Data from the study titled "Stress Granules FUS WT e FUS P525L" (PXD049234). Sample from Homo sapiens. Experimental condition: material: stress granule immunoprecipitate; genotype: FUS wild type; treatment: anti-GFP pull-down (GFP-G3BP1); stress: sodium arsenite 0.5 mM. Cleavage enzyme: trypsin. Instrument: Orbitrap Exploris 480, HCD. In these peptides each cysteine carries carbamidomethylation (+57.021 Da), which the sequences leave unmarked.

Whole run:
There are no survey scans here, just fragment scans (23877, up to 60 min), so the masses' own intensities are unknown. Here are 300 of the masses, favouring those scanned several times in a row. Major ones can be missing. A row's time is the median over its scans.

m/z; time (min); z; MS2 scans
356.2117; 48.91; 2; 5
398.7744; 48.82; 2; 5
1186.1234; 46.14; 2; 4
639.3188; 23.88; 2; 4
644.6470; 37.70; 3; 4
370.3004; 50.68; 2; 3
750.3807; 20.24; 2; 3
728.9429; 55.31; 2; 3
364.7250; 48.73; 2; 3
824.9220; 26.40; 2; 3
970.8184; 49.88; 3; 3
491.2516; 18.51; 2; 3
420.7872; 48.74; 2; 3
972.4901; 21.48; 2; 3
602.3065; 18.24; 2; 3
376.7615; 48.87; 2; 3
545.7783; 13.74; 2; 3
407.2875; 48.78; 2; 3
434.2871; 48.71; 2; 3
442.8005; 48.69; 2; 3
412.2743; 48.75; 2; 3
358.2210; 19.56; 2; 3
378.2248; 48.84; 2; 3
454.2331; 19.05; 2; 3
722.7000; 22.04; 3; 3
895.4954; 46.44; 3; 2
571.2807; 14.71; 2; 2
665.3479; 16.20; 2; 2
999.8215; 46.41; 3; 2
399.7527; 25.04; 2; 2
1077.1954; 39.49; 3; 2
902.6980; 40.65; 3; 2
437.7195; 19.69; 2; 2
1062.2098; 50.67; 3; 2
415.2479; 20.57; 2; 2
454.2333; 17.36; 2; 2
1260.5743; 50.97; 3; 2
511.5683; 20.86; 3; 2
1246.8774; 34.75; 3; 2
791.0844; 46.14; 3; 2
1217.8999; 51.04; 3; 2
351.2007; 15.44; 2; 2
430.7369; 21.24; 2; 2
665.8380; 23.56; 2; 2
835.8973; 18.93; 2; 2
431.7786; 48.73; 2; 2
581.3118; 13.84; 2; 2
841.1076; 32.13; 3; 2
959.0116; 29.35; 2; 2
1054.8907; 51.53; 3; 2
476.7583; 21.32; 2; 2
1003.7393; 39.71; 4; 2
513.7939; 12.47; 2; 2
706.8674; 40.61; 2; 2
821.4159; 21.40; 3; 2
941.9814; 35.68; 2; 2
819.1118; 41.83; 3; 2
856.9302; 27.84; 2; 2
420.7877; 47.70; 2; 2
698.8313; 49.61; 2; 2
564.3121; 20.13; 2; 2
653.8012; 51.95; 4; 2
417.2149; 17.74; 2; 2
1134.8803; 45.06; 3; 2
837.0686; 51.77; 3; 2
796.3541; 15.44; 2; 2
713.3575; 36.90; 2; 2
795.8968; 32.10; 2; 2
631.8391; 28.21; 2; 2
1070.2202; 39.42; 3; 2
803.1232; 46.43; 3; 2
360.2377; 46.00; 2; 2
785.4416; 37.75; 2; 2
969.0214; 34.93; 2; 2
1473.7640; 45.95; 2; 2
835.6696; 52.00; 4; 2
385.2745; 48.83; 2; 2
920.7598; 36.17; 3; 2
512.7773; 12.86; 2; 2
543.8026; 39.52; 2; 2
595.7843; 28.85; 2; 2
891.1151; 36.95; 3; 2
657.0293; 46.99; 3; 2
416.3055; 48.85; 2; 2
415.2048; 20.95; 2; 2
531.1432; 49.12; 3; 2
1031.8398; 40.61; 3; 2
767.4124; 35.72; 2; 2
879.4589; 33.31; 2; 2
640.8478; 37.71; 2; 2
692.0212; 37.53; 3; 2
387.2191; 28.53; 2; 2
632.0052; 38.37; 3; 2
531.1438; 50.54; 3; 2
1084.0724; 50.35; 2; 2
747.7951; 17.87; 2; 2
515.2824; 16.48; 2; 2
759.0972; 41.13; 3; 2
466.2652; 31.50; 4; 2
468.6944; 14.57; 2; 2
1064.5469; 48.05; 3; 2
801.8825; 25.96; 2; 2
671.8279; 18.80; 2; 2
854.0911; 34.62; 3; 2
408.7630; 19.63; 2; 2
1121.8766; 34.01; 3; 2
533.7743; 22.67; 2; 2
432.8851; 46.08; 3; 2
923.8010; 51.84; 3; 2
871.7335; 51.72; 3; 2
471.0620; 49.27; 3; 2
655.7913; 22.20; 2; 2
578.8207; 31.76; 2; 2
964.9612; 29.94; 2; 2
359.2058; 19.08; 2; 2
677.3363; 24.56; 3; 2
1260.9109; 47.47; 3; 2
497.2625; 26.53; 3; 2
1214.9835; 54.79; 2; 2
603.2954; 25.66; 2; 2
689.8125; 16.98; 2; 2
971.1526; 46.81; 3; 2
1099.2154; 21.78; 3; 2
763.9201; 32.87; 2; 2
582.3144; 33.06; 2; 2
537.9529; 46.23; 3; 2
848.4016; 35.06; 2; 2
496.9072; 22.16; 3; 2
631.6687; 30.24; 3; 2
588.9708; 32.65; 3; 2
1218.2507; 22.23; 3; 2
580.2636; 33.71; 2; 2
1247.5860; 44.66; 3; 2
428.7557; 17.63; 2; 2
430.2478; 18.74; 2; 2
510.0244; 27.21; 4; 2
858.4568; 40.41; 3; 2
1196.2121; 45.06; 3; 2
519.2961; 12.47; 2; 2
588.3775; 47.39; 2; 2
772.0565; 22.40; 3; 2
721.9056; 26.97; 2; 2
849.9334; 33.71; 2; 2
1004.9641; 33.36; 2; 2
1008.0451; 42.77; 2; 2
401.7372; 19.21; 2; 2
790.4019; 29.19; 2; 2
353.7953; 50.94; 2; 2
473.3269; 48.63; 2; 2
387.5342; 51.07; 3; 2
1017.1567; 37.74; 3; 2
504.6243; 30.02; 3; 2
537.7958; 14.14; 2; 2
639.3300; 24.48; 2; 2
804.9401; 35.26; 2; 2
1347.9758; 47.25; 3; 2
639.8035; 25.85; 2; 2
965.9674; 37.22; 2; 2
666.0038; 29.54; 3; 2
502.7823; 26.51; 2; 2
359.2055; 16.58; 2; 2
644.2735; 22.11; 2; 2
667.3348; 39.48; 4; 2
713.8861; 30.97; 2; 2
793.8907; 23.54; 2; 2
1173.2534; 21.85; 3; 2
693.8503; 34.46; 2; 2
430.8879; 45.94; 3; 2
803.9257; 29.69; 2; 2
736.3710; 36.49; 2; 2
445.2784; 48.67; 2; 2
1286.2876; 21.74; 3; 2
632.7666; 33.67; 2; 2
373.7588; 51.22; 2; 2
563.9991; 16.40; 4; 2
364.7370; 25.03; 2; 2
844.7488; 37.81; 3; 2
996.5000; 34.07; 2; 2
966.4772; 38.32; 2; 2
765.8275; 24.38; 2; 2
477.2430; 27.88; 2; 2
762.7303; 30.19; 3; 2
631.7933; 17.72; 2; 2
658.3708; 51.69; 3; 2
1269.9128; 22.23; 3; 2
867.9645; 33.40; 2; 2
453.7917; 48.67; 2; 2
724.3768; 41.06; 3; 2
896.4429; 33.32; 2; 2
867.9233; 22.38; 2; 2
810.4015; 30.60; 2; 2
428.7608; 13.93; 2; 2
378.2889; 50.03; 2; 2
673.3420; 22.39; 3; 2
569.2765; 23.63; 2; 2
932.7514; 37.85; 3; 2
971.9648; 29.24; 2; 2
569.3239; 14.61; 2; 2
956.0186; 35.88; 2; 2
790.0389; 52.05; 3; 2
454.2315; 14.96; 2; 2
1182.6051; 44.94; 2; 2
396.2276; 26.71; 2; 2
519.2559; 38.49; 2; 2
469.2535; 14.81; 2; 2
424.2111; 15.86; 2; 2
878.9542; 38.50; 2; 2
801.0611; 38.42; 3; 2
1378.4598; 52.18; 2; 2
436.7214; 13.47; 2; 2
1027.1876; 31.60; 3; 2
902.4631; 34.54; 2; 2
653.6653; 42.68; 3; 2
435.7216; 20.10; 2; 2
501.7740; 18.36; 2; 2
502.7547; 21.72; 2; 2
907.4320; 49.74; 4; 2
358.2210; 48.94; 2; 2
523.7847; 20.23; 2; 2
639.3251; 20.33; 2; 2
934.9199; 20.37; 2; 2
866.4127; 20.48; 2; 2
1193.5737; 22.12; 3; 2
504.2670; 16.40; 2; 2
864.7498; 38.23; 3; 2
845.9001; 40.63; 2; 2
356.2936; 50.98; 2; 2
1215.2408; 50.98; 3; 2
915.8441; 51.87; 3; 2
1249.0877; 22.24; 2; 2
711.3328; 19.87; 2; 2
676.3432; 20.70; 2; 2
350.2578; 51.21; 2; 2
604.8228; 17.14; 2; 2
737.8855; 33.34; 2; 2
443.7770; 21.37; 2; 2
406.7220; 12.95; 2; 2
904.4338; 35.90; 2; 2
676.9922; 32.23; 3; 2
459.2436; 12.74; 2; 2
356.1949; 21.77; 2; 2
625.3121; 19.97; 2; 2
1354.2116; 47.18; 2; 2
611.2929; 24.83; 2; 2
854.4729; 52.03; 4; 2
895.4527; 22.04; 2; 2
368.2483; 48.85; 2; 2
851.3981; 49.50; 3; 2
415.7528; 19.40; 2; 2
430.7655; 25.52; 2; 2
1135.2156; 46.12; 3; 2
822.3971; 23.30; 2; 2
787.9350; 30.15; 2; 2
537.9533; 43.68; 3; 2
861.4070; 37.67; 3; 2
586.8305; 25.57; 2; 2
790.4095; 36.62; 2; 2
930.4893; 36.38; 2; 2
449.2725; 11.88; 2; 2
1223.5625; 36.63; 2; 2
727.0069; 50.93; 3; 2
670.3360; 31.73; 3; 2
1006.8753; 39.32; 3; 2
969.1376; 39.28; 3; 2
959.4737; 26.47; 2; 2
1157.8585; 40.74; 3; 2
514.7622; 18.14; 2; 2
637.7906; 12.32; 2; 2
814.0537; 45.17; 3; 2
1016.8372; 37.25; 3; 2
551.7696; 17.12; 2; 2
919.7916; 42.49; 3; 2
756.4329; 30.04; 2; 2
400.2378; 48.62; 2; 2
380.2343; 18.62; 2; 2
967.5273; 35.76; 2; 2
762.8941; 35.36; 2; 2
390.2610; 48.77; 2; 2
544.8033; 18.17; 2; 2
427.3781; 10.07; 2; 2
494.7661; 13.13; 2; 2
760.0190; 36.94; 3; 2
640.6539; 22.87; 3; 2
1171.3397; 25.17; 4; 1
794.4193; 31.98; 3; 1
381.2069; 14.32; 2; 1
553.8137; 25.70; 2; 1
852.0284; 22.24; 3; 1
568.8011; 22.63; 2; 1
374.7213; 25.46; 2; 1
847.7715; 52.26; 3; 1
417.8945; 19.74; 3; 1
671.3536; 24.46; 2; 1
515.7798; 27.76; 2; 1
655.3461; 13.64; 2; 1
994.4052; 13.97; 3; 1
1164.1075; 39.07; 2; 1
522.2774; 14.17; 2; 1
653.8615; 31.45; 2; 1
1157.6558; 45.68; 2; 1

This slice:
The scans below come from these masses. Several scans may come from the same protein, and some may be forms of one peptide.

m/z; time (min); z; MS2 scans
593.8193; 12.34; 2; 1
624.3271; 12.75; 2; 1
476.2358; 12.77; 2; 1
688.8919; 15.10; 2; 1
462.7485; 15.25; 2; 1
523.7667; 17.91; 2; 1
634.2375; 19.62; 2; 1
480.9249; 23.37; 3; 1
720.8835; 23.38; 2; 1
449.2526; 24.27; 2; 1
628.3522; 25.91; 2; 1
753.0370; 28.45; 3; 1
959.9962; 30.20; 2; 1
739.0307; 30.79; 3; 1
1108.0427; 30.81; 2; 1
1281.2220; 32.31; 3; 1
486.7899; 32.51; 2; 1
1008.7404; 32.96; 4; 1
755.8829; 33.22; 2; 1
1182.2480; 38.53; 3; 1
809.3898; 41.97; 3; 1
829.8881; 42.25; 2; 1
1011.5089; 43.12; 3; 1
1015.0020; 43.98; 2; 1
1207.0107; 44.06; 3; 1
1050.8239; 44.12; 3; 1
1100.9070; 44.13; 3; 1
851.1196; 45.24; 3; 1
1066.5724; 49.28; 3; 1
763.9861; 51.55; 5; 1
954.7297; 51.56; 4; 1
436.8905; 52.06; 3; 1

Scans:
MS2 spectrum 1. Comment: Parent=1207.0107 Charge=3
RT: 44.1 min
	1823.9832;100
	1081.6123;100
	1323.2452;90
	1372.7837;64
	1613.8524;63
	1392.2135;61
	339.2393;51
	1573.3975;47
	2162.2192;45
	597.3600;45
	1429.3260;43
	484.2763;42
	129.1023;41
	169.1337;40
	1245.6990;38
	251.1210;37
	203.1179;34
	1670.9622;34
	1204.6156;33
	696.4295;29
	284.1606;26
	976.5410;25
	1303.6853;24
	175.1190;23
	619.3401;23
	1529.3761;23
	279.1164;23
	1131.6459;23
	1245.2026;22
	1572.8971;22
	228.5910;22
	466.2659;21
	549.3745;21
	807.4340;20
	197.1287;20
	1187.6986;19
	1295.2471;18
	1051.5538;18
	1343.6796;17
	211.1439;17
Peptide call: FMPVSSLIVGVDLVPIKPLPNVVTLQQDITTER 0.99
Fragment matches:
- 175.12: y1
- 619.34: y5
- 1204.62: y10
- 1303.69: y11
- 1613.85: y14
- 807.43: y14^2
- 1823.98: y16
- 976.54: y17^2
- 2162.22: y19
- 1081.61: y19^2
- 1187.70: y21^2
- 1245.20: y22^2
- 1323.25: y24^2
- 1372.78: y25^2
- 1429.33: y26^2
- 1529.38: y28^2
- 1572.90: y29^2
- 1670.96: y31^2
- 279.12: b2
- 251.12: a2
- 169.13: internal PV-28
- 197.13: internal PV
- 211.14: internal PI
- 284.16: internal PVS
- 339.24: internal PIK
- 484.28: internal PVSSL
- 549.37: internal PIKPL
- 597.36: internal PVSSLI
- 1245.70: y22^2+i
- 1573.40: y29^2+i

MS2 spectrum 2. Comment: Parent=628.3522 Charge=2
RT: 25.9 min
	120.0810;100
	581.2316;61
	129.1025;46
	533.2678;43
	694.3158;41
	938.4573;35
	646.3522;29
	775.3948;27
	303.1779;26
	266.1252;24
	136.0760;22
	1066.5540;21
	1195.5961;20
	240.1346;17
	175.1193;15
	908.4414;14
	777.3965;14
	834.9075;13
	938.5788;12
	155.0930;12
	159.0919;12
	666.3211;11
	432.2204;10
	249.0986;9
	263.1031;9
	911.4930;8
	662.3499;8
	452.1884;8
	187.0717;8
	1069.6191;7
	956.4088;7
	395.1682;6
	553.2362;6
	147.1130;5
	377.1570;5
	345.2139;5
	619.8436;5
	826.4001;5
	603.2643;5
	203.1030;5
Peptide call: WMNIRPLPTK 0.90
Fragment matches:
- 147.11: y1
- 345.21: y3
- 938.58: y8
- 1069.62: y9
- 911.49: b7
- 129.10: y1-18
- 619.84: prec-17^2
- 159.09: imm W
Looks chimeric with: HQEGEIFDTEKEKYEITEQR (4+, m/z 628.05): y1 175.12, b2 266.13, y2 303.18, b3 395.17, y3 432.22, b4 452.19, y4 533.27, b5 581.23, y5 646.35, b6 694.32, y6 775.39, y7 938.46, b8 956.41, y8 1066.55, y9 1195.60

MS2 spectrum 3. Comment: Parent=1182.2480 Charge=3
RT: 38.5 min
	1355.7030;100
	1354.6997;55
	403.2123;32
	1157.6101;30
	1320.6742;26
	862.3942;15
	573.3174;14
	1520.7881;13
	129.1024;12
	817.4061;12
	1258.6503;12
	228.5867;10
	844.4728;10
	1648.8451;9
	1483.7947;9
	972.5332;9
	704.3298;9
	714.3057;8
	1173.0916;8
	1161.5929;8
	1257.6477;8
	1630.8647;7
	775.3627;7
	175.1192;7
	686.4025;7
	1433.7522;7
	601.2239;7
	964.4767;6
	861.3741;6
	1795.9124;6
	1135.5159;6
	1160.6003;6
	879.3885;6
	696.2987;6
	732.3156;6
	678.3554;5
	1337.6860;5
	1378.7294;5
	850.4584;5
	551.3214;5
Peptide call: SEKDMLASPSTSGQLSQFGASLYGQQSALGLPMR via the M+2 peak 0.90
Fragment matches:
- 175.12: y1
- 403.21: y3
- 573.32: y5
- 686.40: y6
- 844.47: y8
- 972.53: y9
- 1157.61: y11
- 1320.67: y12
- 1433.75: y13
- 1520.79: y14
- 1648.85: y16
- 1795.91: y17
- 704.33: b6
- 775.36: b7
- 862.39: b8

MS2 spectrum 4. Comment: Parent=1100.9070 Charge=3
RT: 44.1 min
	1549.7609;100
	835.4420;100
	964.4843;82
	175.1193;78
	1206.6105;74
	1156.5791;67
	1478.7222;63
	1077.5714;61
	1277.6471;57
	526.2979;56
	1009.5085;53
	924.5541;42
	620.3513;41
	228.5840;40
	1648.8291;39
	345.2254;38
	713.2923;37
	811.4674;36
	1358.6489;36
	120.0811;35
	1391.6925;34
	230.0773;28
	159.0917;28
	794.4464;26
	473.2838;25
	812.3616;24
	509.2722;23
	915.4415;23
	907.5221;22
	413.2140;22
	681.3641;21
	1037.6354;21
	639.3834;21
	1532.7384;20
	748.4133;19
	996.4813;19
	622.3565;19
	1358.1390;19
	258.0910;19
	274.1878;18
Peptide call: LINNAITALLSQEGDVVASNAELESQFQAVR 0.99
Fragment matches:
- 175.12: y1
- 274.19: y2
- 345.23: y3
- 473.28: y4
- 620.35: y5
- 748.41: y6
- 835.44: y7
- 964.48: y8
- 1077.57: y9
- 1206.61: y10
- 1277.65: y11
- 1391.69: y12
- 1478.72: y13
- 1549.76: y14
- 1648.83: y15
- 526.30: b5
- 639.38: b6
- 811.47: b8
- 924.55: b9
- 1037.64: b10
- 1532.74: y14-17
- 509.27: b5-17
- 622.36: b6-17
- 794.45: b8-17
- 907.52: b9-17
- 413.21: internal INNA
- 120.08: imm F

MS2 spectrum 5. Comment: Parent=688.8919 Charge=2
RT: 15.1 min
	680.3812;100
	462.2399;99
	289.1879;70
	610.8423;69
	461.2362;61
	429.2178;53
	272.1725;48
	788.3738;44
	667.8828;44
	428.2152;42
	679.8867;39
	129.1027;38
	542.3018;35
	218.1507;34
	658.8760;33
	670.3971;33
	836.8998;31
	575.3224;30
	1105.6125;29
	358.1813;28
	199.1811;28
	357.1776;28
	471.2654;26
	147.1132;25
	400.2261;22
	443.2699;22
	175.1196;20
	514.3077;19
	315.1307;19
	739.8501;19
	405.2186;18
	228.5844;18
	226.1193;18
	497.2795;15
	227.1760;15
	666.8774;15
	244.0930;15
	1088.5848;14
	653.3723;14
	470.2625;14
Peptide call: LASRPTRPPEPR 0.60
Fragment matches:
- 175.12: y1
- 272.17: y2
- 1105.61: b10
- 1088.58: b10-17
- 679.89: prec-18^2
- 680.38: prec-17^2

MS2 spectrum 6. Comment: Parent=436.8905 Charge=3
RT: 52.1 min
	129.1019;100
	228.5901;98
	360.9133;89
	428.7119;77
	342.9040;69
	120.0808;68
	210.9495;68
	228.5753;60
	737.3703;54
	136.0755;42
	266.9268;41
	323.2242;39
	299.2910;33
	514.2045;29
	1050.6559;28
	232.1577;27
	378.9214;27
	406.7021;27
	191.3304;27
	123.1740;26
Peptide call: unassigned

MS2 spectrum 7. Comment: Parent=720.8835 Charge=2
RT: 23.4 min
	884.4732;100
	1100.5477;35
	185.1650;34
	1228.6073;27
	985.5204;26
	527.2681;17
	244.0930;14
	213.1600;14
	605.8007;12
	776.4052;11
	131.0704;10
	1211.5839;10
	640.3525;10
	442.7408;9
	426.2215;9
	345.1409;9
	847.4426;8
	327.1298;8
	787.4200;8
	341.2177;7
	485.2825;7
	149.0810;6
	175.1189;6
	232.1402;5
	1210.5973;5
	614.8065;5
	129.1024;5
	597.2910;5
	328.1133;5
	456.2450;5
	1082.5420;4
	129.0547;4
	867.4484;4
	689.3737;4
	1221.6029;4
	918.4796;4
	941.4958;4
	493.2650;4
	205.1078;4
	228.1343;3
Peptide call: LVQDTPFLTGHGR 0.99
Fragment matches:
- 175.12: y1
- 232.14: y2
- 426.22: y4
- 527.27: y5
- 640.35: y6
- 787.42: y7
- 884.47: y8
- 442.74: y8^2
- 985.52: y9
- 493.27: y9^2
- 1100.55: y10
- 1228.61: y11
- 614.81: y11^2
- 213.16: b2
- 341.22: b3
- 456.25: b4
- 867.45: y8-17
- 1082.54: y10-18
- 1210.60: y11-18
- 1211.58: y11-17
- 605.80: y11-18^2
- 185.17: a2
- 228.13: internal VQ
- 244.09: internal QD
- 327.13: internal QDT-18
- 345.14: internal QDT

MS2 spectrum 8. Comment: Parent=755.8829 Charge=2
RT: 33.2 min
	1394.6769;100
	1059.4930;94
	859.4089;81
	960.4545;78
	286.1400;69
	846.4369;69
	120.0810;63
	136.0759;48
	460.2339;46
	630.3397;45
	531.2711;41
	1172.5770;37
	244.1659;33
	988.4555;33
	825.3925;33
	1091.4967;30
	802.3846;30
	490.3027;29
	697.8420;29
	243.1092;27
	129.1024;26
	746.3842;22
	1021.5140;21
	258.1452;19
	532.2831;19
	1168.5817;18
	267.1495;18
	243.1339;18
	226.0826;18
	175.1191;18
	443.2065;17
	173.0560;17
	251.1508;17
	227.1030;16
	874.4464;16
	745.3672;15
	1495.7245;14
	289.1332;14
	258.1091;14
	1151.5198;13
Peptide call: FFQELPGSDPVFK 0.60
Fragment matches:
- 490.30: y4
- 846.44: y8
- 129.10: y1-18
- 745.37: b6-17
- 802.38: b7-17
- 267.15: a2
- 120.08: imm F

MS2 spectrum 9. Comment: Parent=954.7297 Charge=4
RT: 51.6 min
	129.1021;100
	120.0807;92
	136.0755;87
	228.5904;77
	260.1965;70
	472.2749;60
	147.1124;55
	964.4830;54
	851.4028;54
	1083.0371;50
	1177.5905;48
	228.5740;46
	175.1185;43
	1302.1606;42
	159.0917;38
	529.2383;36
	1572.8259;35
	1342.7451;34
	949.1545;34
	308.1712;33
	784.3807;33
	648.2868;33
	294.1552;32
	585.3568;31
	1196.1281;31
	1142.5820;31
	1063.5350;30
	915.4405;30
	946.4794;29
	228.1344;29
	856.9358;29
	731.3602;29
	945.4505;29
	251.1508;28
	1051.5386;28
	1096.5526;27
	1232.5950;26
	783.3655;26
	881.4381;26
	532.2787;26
Peptide call: DYIHINIGALELSANHN(+0.98)ILQIVDVCHDVEKDEK 0.40; DYIHINIGALELSAN(+0.98)HNILQIVDVCHDVEKDEK 0.10
These differ only in where the modification sits.
Fragment matches (best match):
- 147.11: y1
- 1096.55: y18^2
- 731.36: y18^3
- 1232.60: y21^2
- 856.94: y30^4
- 529.24: b4
- 881.44: b16^2
- 1142.58: b30^3
- 129.10: y1-18
- 784.38: y13-18^2
- 136.08: imm Y

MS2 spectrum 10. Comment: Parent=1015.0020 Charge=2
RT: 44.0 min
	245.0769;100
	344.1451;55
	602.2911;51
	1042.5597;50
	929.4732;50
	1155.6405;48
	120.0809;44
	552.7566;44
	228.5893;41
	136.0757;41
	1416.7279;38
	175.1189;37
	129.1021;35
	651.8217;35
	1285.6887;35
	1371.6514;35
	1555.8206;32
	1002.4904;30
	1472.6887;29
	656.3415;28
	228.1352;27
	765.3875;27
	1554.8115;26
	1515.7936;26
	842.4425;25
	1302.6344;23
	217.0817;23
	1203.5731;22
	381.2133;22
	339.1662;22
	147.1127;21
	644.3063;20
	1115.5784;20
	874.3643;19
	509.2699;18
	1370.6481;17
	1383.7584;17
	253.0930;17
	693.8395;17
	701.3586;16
Peptide call: DEVMGDNLLLSSVFQFSK 0.99
Fragment matches:
- 147.11: y1
- 381.21: y3
- 509.27: y4
- 656.34: y5
- 842.44: y7
- 929.47: y8
- 1042.56: y9
- 1155.64: y10
- 1554.81: y14
- 245.08: b2
- 344.15: b3
- 874.36: b8
- 129.10: y1-18
- 217.08: a2
- 228.14: internal NL
- 120.08: imm F
- 1555.82: y14+i

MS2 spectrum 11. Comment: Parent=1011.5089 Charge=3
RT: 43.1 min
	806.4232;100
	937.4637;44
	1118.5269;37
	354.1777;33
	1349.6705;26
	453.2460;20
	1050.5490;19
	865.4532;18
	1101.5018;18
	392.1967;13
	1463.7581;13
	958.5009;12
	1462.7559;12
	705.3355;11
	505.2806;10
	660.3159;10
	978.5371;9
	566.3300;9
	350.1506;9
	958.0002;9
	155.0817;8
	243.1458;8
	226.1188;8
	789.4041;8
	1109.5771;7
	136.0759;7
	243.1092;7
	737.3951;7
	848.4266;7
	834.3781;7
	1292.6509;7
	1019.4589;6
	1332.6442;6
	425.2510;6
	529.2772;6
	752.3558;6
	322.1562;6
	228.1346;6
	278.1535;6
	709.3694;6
Peptide call: YWQNLEANVPGAQVLGNQIMPGFLNMK 0.99
Fragment matches:
- 278.15: y2
- 392.20: y3
- 505.28: y4
- 709.37: y6
- 806.42: y7
- 937.46: y8
- 1050.55: y9
- 1292.65: y11
- 1349.67: y12
- 1462.76: y13
- 958.00: y18^2
- 350.15: b2
- 705.34: b5
- 834.38: b6
- 1019.46: b8
- 1118.53: b9
- 789.40: y7-17
- 1332.64: y12-17
- 1101.50: b9-17
- 322.16: a2
- 155.08: internal PG
- 226.12: internal PGA
- 228.13: internal NL
- 243.11: internal QN
- 354.18: internal PGAQ
- 453.25: internal PGAQV
- 529.28: internal PGFLN
- 566.33: internal PGAQVL
- 660.32: internal PGFLNM
- 136.08: imm Y
- 958.50: y18^2+i
- 1463.76: y13+i

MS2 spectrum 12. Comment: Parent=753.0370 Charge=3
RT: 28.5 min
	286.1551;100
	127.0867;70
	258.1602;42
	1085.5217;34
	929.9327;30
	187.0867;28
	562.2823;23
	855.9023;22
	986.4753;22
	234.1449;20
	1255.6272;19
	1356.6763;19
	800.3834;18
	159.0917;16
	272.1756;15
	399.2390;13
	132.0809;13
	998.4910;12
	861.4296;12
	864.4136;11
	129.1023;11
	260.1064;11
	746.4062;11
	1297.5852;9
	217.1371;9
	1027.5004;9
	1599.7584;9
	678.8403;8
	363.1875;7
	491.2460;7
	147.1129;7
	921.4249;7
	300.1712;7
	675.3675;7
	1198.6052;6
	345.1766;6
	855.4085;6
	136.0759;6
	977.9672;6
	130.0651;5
Peptide call: VWIMQNETGISHDAIAQESK 0.99
Fragment matches:
- 147.11: y1
- 234.14: y2
- 363.19: y3
- 491.25: y4
- 562.28: y5
- 675.37: y6
- 746.41: y7
- 861.43: y8
- 998.49: y9
- 1085.52: y10
- 1198.61: y11
- 1255.63: y12
- 1356.68: y13
- 678.84: y13^2
- 1599.76: y15
- 800.38: y15^2
- 864.41: y16^2
- 929.93: y17^2
- 986.48: y18^2
- 286.16: b2
- 399.24: b3
- 129.10: y1-18
- 345.18: y3-18
- 855.41: y16-18^2
- 855.90: y16-17^2
- 921.42: y17-17^2
- 977.97: y18-17^2
- 258.16: a2
- 260.11: internal MQ
- 272.18: internal WI-28
- 300.17: internal WI
- 159.09: imm W

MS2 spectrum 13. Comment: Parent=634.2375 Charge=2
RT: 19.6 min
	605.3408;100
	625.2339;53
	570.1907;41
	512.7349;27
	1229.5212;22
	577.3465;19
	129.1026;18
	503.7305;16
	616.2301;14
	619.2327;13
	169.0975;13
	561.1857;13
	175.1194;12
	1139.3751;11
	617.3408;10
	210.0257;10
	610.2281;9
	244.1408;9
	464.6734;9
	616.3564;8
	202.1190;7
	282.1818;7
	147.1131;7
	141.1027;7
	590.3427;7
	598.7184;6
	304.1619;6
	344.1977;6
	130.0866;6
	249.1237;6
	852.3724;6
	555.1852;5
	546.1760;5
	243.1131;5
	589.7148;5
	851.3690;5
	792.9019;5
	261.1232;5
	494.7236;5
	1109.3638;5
Peptide call: APCCSESGDER 0.65
Fragment matches:
- 175.12: y1
- 304.16: y2
- 598.72: y10^2
- 169.10: b2
- 589.71: y10-18^2
- 141.10: a2
- 625.23: prec-18^2

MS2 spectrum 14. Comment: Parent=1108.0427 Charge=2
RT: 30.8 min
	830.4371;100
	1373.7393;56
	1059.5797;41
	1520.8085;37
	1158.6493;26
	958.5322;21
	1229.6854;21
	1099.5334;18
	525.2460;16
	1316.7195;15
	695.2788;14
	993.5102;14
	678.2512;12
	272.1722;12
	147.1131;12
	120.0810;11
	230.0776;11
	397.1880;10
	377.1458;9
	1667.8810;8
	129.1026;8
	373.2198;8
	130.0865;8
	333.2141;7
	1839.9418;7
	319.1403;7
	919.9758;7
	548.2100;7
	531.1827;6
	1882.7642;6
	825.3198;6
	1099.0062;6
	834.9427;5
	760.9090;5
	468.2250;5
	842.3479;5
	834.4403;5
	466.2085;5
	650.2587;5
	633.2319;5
Peptide call: NDFGNFFGSAVTKPSSSVTPR 0.99
Fragment matches:
- 272.17: y2
- 373.22: y3
- 830.44: y8
- 958.53: y9
- 1059.58: y10
- 1158.65: y11
- 1229.69: y12
- 1316.72: y13
- 1373.74: y14
- 1520.81: y15
- 760.91: y15^2
- 1667.88: y16
- 834.44: y16^2
- 919.98: y18^2
- 993.51: y19^2
- 230.08: b2
- 377.15: b3
- 548.21: b5
- 695.28: b6
- 842.35: b7
- 531.18: b5-17
- 678.25: b6-17
- 825.32: b7-17
- 1099.53: prec-17^2
- 319.14: internal FGN
- 466.21: internal FGNF
- 120.08: imm F
- 834.94: y16^2+i

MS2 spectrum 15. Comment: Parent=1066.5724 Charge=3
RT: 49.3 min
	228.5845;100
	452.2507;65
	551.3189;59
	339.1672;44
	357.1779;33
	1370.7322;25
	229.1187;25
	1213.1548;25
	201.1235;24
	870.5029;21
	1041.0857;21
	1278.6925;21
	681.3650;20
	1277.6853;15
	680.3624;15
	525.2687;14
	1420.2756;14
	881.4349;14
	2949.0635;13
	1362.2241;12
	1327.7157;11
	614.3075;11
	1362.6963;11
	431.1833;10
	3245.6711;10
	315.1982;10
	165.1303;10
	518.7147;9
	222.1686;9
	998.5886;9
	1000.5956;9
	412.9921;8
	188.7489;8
Peptide call: none found

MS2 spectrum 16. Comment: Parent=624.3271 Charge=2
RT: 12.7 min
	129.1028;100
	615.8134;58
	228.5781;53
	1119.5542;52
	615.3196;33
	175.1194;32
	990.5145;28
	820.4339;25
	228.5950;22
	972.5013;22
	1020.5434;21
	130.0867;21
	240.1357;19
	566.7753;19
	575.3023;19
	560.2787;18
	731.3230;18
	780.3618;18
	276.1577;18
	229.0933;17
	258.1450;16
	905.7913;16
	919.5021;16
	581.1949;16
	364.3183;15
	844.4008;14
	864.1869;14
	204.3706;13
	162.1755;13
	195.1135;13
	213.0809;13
Peptide call: KEETENKLEK 0.90
Fragment matches:
- 276.16: y2
- 990.51: y8
- 1119.55: y9
- 560.28: y9^2
- 258.15: b2
- 731.32: b6
- 972.50: b8
- 129.10: y1-18
- 130.09: y1-17
- 240.14: b2-18
- 615.32: prec-18^2
- 615.81: prec-17^2

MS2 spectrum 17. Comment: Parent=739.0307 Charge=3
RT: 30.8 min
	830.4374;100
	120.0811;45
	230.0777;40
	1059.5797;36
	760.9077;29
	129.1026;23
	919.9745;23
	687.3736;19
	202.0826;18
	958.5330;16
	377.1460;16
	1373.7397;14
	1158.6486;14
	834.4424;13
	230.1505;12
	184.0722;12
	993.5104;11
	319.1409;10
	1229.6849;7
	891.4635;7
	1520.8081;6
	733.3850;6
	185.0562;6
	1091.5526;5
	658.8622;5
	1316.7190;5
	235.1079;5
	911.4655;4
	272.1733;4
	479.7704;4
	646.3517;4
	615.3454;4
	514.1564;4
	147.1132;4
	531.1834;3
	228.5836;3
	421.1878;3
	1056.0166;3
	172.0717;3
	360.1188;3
The same neutral mass as scan 14, at another charge and at about the same time. Recurring here: that scan's y12, y13, y14, y15, y15^2, y16^2, y18^2 and y19^2.
Peptide call: NDFGNFFGSAVTKPSSSVTPR 0.99
Fragment matches:
- 272.17: y2
- 646.35: y6
- 733.39: y7
- 830.44: y8
- 958.53: y9
- 479.77: y9^2
- 1059.58: y10
- 1158.65: y11
- 1229.68: y12
- 615.35: y12^2
- 1316.72: y13
- 658.86: y13^2
- 1373.74: y14
- 687.37: y14^2
- 1520.81: y15
- 760.91: y15^2
- 834.44: y16^2
- 891.46: y17^2
- 919.97: y18^2
- 993.51: y19^2
- 230.08: b2
- 377.15: b3
- 911.47: y18-17^2
- 360.12: b3-17
- 531.18: b5-17
- 202.08: a2
- 172.07: internal GN
- 230.15: internal TK
- 319.14: internal FGN
- 120.08: imm F

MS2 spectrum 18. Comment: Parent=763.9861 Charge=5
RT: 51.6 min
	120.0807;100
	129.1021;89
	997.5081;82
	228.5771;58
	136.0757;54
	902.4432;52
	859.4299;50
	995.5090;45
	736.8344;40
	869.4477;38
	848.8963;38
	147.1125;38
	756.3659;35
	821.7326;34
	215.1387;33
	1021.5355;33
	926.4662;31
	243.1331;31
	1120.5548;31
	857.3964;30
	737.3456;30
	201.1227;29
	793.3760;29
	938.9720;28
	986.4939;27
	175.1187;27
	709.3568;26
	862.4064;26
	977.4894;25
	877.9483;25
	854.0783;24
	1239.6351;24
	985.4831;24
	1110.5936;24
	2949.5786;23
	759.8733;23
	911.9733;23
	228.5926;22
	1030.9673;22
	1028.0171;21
Peptide call: DYIHINIGALELSANHN(+0.98)ILQIVDVCHDVEKDEK 0.55; DYIHINIGALELSAN(+0.98)HNILQIVDVCHDVEKDEK 0.30
These differ only in where the modification sits.
Fragment matches (best match):
- 147.11: y1
- 862.41: y7
- 736.83: y12^2
- 793.38: y13^2
- 857.40: y14^2
- 1028.02: y17^2
- 756.37: b6
- 869.45: b7
- 926.47: b8
- 997.51: b9
- 1110.59: b10
- 1239.64: b11
- 938.97: b17^2
- 995.51: b18^2
- 985.48: b26^3
- 129.10: y1-18
- 848.90: y14-17^2
- 986.49: b18-18^2
- 201.12: internal LS
- 215.14: internal LE-28
- 243.13: internal LE
- 136.08: imm Y

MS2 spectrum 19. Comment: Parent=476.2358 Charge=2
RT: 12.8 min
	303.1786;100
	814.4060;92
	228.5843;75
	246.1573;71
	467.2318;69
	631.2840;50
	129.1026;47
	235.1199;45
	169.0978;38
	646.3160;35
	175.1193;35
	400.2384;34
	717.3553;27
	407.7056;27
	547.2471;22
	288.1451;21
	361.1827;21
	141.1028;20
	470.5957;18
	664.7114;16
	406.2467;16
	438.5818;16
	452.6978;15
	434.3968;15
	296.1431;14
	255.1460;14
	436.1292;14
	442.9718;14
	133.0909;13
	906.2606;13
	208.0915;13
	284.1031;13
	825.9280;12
Peptide call: HPAVEDQR 0.99
Fragment matches:
- 175.12: y1
- 303.18: y2
- 547.25: y4
- 646.32: y5
- 717.36: y6
- 814.41: y7
- 407.71: y7^2
- 235.12: b2
- 288.15: b3-18
- 631.28: b6-18
- 467.23: prec-18^2
- 141.10: internal PA-28
- 169.10: internal PA

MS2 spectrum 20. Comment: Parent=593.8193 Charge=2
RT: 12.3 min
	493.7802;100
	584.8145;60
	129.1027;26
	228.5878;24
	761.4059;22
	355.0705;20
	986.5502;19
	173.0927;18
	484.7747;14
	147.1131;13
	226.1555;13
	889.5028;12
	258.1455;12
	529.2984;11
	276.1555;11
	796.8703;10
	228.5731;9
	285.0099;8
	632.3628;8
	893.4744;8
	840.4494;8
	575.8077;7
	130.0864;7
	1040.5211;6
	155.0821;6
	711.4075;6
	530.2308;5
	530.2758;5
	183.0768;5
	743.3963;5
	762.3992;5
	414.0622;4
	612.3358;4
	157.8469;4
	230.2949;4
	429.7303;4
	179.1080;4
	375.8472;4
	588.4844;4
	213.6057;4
Peptide call: EAPKEEKVEK 0.99
Fragment matches:
- 147.11: y1
- 276.16: y2
- 632.36: y5
- 761.41: y6
- 889.50: y7
- 986.55: y8
- 493.78: y8^2
- 529.30: y9^2
- 1040.52: b9
- 129.10: y1-18
- 130.09: y1-17
- 258.15: y2-18
- 743.40: y6-18
- 484.77: y8-18^2
- 183.08: b2-18
- 893.47: b8-18
- 173.09: a2
- 584.81: prec-18^2
- 226.16: internal PK
- 612.34: internal PKEEK
- 711.41: internal PKEEKV

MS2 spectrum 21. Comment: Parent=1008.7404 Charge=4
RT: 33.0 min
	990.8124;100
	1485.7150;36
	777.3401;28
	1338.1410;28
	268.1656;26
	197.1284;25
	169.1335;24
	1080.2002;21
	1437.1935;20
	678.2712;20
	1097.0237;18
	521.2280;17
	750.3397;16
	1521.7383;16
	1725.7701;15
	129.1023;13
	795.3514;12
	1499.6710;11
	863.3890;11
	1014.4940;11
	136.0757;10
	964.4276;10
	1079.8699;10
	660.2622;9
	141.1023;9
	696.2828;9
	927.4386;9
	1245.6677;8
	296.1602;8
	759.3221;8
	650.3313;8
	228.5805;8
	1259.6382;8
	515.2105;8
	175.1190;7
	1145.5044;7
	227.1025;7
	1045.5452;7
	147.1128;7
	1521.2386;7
Peptide call: GSESATYVPVAPPTPAWQPEIKPEPAWHDQDETSSVK 0.90
Fragment matches:
- 147.11: y1
- 650.33: y6
- 1145.50: y10
- 1499.67: y13
- 750.34: y13^2
- 1725.77: y15
- 863.39: y15^2
- 927.44: y16^2
- 1097.02: y19^2
- 1338.14: y23^2
- 1437.19: y25^2
- 1485.72: y26^2
- 990.81: y26^3
- 1521.24: y27^2
- 1014.49: y27^3
- 1079.87: y29^3
- 696.28: b7
- 795.35: b8
- 129.10: y1-18
- 515.21: b6-18
- 678.27: b7-18
- 777.34: b8-18
- 169.13: internal VP-28
- 197.13: internal VP
- 227.10: internal PE
- 268.17: internal PVA
- 296.16: internal PPT
- 136.08: imm Y
- 1080.20: y29^3+i
- 1521.74: y27^2+i

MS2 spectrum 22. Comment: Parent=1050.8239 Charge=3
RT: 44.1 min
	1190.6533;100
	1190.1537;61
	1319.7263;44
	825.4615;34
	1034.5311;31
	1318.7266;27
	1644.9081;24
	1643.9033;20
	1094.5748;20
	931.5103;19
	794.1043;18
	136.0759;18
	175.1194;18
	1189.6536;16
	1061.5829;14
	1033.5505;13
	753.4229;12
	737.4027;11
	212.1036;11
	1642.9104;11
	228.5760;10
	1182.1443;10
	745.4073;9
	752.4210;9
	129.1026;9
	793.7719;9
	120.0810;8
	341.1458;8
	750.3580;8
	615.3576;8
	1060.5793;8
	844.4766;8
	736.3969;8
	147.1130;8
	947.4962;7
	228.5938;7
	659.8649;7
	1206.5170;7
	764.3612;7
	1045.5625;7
Peptide call: YMNNITYYFDN(+0.98)VSSTELYSVDQELLK 0.20; YMNN(+0.98)ITYYFDNVSSTELYSVDQELLK 0.15; YMN(+0.98)NITYYFDNVSSTELYSVDQELLK 0.15; YMNNITYYFDNVSSTELYSVDQELLK via the M+1 peak 0.10
Fragment matches (best match):
- 147.11: y1
- 745.41: y6
- 844.48: y7
- 931.51: y8
- 1094.57: y9
- 129.10: y1-18
- 1189.65: y10-18
- 120.08: imm F
- 136.08: imm Y

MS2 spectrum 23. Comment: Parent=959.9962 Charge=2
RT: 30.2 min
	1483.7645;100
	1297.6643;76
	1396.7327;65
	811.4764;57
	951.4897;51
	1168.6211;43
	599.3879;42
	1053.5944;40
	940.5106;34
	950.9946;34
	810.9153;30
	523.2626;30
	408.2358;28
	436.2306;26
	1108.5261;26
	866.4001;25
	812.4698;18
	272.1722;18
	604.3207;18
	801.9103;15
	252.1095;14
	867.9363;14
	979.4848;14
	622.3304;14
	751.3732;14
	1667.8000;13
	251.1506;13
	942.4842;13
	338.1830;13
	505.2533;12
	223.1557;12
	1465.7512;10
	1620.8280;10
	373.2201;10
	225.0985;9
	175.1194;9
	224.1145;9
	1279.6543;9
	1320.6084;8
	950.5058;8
Peptide call: ALNHSVEDIEPDLLTPR 0.99
Fragment matches:
- 175.12: y1
- 272.17: y2
- 373.22: y3
- 599.39: y5
- 940.51: y8
- 1053.59: y9
- 1168.62: y10
- 1297.66: y11
- 1396.73: y12
- 1483.76: y13
- 1620.83: y14
- 810.92: y14^2
- 867.94: y15^2
- 436.23: b4
- 523.26: b5
- 622.33: b6
- 751.37: b7
- 866.40: b8
- 979.48: b9
- 1108.53: b10
- 1320.61: b12
- 1279.65: y11-18
- 1465.75: y13-18
- 801.91: y14-18^2
- 505.25: b5-18
- 604.32: b6-18
- 408.24: a4
- 950.99: prec-18^2
- 951.49: prec-17^2
- 224.11: internal NH-28
- 225.10: internal HS
- 252.11: internal NH

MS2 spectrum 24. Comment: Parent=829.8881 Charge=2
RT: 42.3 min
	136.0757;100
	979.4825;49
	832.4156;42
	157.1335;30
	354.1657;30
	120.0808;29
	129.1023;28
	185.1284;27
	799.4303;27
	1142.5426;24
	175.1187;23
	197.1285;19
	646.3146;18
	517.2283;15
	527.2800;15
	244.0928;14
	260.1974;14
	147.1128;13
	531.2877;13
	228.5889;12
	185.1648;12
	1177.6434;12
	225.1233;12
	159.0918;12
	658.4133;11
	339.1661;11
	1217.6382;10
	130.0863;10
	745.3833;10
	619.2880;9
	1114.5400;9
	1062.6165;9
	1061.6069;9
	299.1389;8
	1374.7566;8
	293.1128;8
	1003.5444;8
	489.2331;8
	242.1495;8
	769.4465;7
Peptide call: (-17.03)-QIEYYFSVDNLER 0.99
Fragment matches:
- 175.12: y1
- 531.29: y4
- 646.31: y5
- 745.38: y6
- 832.42: y7
- 979.48: y8
- 1142.54: y9
- 225.12: b2
- 354.17: b3
- 517.23: b4
- 197.13: a2
- 489.23: a4
- 293.11: internal EY
- 120.08: imm F
- 136.08: imm Y

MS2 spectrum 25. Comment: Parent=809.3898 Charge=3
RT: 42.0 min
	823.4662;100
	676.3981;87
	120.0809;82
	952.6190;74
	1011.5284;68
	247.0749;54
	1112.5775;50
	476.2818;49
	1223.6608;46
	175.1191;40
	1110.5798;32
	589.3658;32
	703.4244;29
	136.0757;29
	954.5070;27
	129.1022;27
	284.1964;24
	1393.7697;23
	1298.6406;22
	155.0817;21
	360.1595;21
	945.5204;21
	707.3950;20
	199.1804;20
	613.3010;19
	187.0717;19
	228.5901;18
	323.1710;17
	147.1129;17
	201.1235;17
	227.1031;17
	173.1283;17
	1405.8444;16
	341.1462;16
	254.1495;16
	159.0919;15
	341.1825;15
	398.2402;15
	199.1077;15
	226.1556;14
Peptide call: MDLPGVSIADEGETGMFSLSTIR 0.99
Fragment matches:
- 175.12: y1
- 476.28: y4
- 589.37: y5
- 676.40: y6
- 823.47: y7
- 954.51: y8
- 1011.53: y9
- 1112.58: y10
- 1298.64: y12
- 247.07: b2
- 360.16: b3
- 613.30: b6
- 155.08: internal PG
- 173.13: internal SI-28
- 187.07: internal AD
- 201.12: internal SI
- 254.15: internal PGV
- 341.18: internal PGVS
- 120.08: imm F

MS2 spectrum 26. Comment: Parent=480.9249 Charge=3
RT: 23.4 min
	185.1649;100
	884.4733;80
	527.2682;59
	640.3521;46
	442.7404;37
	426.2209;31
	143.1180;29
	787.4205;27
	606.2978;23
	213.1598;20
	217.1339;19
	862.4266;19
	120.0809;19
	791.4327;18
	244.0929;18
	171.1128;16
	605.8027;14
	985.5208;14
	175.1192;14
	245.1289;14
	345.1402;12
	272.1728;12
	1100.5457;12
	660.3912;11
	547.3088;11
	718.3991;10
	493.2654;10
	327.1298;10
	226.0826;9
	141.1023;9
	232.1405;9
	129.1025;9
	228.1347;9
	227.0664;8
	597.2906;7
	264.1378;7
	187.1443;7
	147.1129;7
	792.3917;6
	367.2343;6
Same neutral mass as scan 7, at another charge and at about the same time. Recurring here: scan 7's y5, y6, y7, y8, y8^2, y9, y9^2 and y10.
Peptide call: LVQDTPFLTGHGR 0.99
Fragment matches:
- 175.12: y1
- 232.14: y2
- 426.22: y4
- 527.27: y5
- 264.14: y5^2
- 640.35: y6
- 787.42: y7
- 884.47: y8
- 442.74: y8^2
- 985.52: y9
- 493.27: y9^2
- 1100.55: y10
- 213.16: b2
- 605.80: y11-18^2
- 606.30: y11-17^2
- 185.16: a2
- 217.13: internal PF-28
- 228.13: internal VQ
- 244.09: internal QD
- 245.13: internal PF
- 327.13: internal QDT-18
- 345.14: internal QDT
- 120.08: imm F

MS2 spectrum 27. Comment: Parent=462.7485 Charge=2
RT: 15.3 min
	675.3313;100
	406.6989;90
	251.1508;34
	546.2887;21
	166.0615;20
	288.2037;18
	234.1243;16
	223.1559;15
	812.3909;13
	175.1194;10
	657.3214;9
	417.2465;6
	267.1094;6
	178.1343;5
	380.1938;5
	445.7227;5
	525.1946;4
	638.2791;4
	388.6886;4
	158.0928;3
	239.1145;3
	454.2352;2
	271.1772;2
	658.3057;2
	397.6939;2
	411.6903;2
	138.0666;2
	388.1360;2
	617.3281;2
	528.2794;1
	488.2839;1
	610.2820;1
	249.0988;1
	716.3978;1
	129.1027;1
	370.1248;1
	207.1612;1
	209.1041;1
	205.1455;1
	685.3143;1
Peptide call: AHVAELER 0.85
Fragment matches:
- 175.12: y1
- 417.25: y3
- 546.29: y4
- 617.33: y5
- 716.40: y6
- 209.10: b2
- 158.09: y1-17
- 528.28: y4-18
- 454.24: prec-17^2
Looks chimeric with: LHEEELR (2+, m/z 463.24): b2 251.15, y2 288.20, b3 380.19, b5 638.28, y5 675.33, y6 812.39

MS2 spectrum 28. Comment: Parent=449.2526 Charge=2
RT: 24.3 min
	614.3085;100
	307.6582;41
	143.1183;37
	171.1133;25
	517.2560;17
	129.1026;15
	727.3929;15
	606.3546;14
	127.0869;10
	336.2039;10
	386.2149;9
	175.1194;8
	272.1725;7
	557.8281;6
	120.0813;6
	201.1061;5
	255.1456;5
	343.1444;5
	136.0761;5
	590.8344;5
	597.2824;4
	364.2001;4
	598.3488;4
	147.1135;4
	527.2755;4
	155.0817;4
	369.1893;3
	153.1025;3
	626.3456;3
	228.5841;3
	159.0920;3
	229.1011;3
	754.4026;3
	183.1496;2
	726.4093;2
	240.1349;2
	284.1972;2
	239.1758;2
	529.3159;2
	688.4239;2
Peptide call: GILPMNPR 0.99
Fragment matches:
- 175.12: y1
- 272.17: y2
- 386.21: y3
- 517.26: y4
- 614.31: y5
- 307.66: y5^2
- 727.39: y6
- 364.20: y6^2
- 171.11: b2
- 284.20: b3
- 255.15: y2-17
- 369.19: y3-17
- 597.28: y5-17
- 153.10: b2-18
- 143.12: a2
- 201.11: internal PM-28
- 229.10: internal PM
- 343.14: internal PMN

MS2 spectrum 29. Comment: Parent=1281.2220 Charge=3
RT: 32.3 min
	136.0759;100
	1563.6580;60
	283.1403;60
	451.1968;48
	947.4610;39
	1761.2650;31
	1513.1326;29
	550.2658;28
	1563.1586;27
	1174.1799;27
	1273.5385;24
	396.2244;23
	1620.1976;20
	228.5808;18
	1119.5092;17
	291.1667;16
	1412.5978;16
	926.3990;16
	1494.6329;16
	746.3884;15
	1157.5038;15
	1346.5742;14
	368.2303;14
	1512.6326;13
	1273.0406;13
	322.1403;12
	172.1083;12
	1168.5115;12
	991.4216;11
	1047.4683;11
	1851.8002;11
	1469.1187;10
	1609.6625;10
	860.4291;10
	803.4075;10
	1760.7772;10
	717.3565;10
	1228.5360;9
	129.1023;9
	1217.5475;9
Peptide call: SAYPGQITSNMFCAGYLEGGKDSCQGDSGGPVVCSGK 0.99
Fragment matches:
- 291.17: y3
- 451.20: y4
- 550.27: y5
- 746.39: y7
- 803.41: y8
- 860.43: y9
- 947.46: y10
- 1119.51: y12
- 1494.63: y15
- 1609.66: y16
- 1851.80: y19
- 926.40: y19^2
- 1047.47: y21^2
- 1157.50: y23^2
- 1273.04: y25^2
- 1346.57: y26^2
- 1469.12: y28^2
- 1512.63: y29^2
- 1563.16: y30^2
- 1760.78: y34^2
- 1174.18: y34^3
- 1228.54: y35^3
- 322.14: b3
- 717.36: b7
- 129.10: y1-18
- 283.14: internal PGQ
- 396.22: internal PGQI
- 136.08: imm Y
- 1273.54: y25^2+i
- 1513.13: y29^2+i
- 1563.66: y30^2+i
- 1761.27: y34^2+i

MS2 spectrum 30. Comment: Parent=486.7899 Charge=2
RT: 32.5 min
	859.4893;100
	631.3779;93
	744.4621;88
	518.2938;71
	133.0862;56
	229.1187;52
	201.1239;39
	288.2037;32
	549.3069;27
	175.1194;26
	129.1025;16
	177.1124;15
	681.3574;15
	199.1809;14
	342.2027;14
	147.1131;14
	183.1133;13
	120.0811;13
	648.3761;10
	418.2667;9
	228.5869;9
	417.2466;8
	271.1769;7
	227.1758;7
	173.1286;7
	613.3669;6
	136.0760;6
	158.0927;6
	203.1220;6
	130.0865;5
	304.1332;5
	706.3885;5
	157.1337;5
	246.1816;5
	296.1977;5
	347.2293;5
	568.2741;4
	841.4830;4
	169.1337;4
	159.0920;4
Peptide call: IDILTELR 0.99
Fragment matches:
- 175.12: y1
- 288.20: y2
- 417.25: y3
- 518.29: y4
- 631.38: y5
- 744.46: y6
- 859.49: y7
- 229.12: b2
- 342.20: b3
- 158.09: y1-17
- 271.18: y2-17
- 613.37: y5-18
- 841.48: y7-18
- 201.12: a2
- 199.18: internal IL-28
- 227.18: internal IL

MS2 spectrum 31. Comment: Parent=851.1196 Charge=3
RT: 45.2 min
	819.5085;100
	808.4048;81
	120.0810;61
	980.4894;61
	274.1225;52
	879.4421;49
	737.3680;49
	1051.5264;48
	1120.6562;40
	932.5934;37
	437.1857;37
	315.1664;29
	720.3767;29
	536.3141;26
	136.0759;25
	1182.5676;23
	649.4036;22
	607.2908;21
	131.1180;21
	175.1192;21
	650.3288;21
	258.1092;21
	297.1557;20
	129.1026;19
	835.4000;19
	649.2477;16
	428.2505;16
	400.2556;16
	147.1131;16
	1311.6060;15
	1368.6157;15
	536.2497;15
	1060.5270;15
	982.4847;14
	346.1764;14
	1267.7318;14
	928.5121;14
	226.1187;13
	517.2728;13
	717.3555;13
Peptide call: VTNIPQGMVTDQFGMIGLLTFIR 0.90
Fragment matches:
- 175.12: y1
- 536.31: y4
- 649.40: y5
- 819.51: y7
- 932.59: y8
- 1120.66: y10
- 1267.73: y11
- 315.17: b3
- 428.25: b4
- 297.16: b3-18
- 400.26: a4
- 120.08: imm F
Looks chimeric with: LCYVALDFEQEMATAASSSSLEK (3+, m/z 850.73): y1 147.11, b2 274.12, b3 437.19, b5 607.29, b6 720.38, y7 737.37, y8 808.40, b7 835.40, y9 879.44, y10 980.49, y11 1051.53, y12 1182.57, y13 1311.61, b11 1368.62

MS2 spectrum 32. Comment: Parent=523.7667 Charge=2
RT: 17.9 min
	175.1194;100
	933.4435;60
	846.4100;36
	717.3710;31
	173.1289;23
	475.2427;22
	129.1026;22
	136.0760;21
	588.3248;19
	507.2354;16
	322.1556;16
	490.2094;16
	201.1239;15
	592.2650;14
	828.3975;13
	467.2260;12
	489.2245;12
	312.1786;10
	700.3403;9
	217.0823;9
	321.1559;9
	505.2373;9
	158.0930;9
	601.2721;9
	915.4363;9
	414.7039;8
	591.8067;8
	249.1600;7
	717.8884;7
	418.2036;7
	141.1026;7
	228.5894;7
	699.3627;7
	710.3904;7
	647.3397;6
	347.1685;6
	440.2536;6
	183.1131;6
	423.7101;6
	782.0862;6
Peptide call: LSEELYHR 0.99
Fragment matches:
- 175.12: y1
- 312.18: y2
- 475.24: y3
- 588.32: y4
- 717.37: y5
- 846.41: y6
- 423.71: y6^2
- 933.44: y7
- 467.23: y7^2
- 201.12: b2
- 158.09: y1-17
- 699.36: y5-18
- 700.34: y5-17
- 828.40: y6-18
- 414.70: y6-18^2
- 915.44: y7-18
- 183.11: b2-18
- 173.13: a2
- 217.08: internal SE
- 136.08: imm Y

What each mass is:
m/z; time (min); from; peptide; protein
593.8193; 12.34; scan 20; EAPKEEKVEK; NEFM
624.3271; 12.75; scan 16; KEETENKLEK; DZIP3
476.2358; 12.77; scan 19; HPAVEDQR; DZIP3
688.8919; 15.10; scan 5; LASRPTRPPEPR (uncertain); LARP1, if the peptide is right
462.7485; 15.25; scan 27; AHVAELER; CHPF
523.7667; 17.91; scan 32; LSEELYHR; CHPF2
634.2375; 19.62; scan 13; APCCSESGDER (uncertain); RINT1, if the peptide is right
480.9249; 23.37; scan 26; LVQDTPFLTGHGR; CARD19
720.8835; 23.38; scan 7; LVQDTPFLTGHGR; CARD19
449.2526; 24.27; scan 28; GILPMNPR; CNOT2
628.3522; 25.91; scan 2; WMNIRPLPTK; ZC3H7A
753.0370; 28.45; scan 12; VWIMQNETGISHDAIAQESK; ZC3H7A
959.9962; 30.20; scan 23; ALNHSVEDIEPDLLTPR; ZC3H7A
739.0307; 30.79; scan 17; NDFGNFFGSAVTKPSSSVTPR; ZC3H7A
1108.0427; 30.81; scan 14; NDFGNFFGSAVTKPSSSVTPR; ZC3H7A
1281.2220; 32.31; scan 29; SAYPGQITSNMFCAGYLEGGKDSCQGDSGGPVVCSGK; PRSS1 of Bos taurus, a contaminant
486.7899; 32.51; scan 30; IDILTELR; KIF2A
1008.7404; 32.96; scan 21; GSESATYVPVAPPTPAWQPEIKPEPAWHDQDETSSVK; LARP1
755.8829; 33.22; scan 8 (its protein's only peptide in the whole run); FFQELPGSDPVFK (uncertain); PDXDC1 (or a close relative), if the peptide is right (rests on one peptide)
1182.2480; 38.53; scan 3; SEKDMLASPSTSGQLSQFGASLYGQQSALGLPMR via the M+2 peak; CNOT2
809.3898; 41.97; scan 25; MDLPGVSIADEGETGMFSLSTIR; FTSJ3
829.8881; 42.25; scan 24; (-17.03)-QIEYYFSVDNLER; LARP1
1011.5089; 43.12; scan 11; YWQNLEANVPGAQVLGNQIMPGFLNMK; ZC3H7A
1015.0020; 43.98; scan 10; DEVMGDNLLLSSVFQFSK; CEP170 (or a close relative)
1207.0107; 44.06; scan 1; FMPVSSLIVGVDLVPIKPLPNVVTLQQDITTER; FTSJ3
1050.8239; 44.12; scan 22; YMNNITYYFDN(+0.98)VSSTELYSVDQELLK (only a guess); LARP1, if the peptide is right
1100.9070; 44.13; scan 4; LINNAITALLSQEGDVVASNAELESQFQAVR; DNAJC13
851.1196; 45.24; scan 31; VTNIPQGMVTDQFGMIGLLTFIR; CNOT2
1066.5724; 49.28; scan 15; unlabelled; -
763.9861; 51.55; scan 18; DYIHINIGALELSANHN(+0.98)ILQIVDVCHDVEKDEK (site uncertain); DDX5
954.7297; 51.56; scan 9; DYIHINIGALELSANHN(+0.98)ILQIVDVCHDVEKDEK (only a guess); DDX5, if the peptide is right
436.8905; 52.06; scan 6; unlabelled; -

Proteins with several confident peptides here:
- Scans 1 and 25: 2 peptides of pre-rRNA 2'-O-ribose RNA methyltransferase FTSJ3 (FTSJ3, Q8IY81). These scans cover residues 65-97 and 405-427 of its 847 residues.
- Scans 2, 11, 12, 14, 17 and 23: 5 peptides of Zinc finger CCCH domain-containing protein 7A (ZC3H7A, Q8IWR0). These scans cover residues 196-212, 413-433, 660-679, 681-707 and 756-765 of its 971 residues.
- Scans 3, 28 and 31: 3 peptides of CCR4-NOT transcription complex subunit 2 (CNOT2, Q9NZN8). These scans cover residues 54-87, 130-137 and 343-365 of its 540 residues.
- Scans 16 and 19: 2 peptides of E3 ubiquitin-protein ligase DZIP3 (DZIP3, Q86Y13). These scans cover residues 12-29 of its 1208 residues.
- Scans 21 and 24: 2 peptides of La-related protein 1 (LARP1, Q6PKG0). These scans cover residues 290-326 and 410-422 of its 1096 residues. Scans 5 and 22 may belong here too.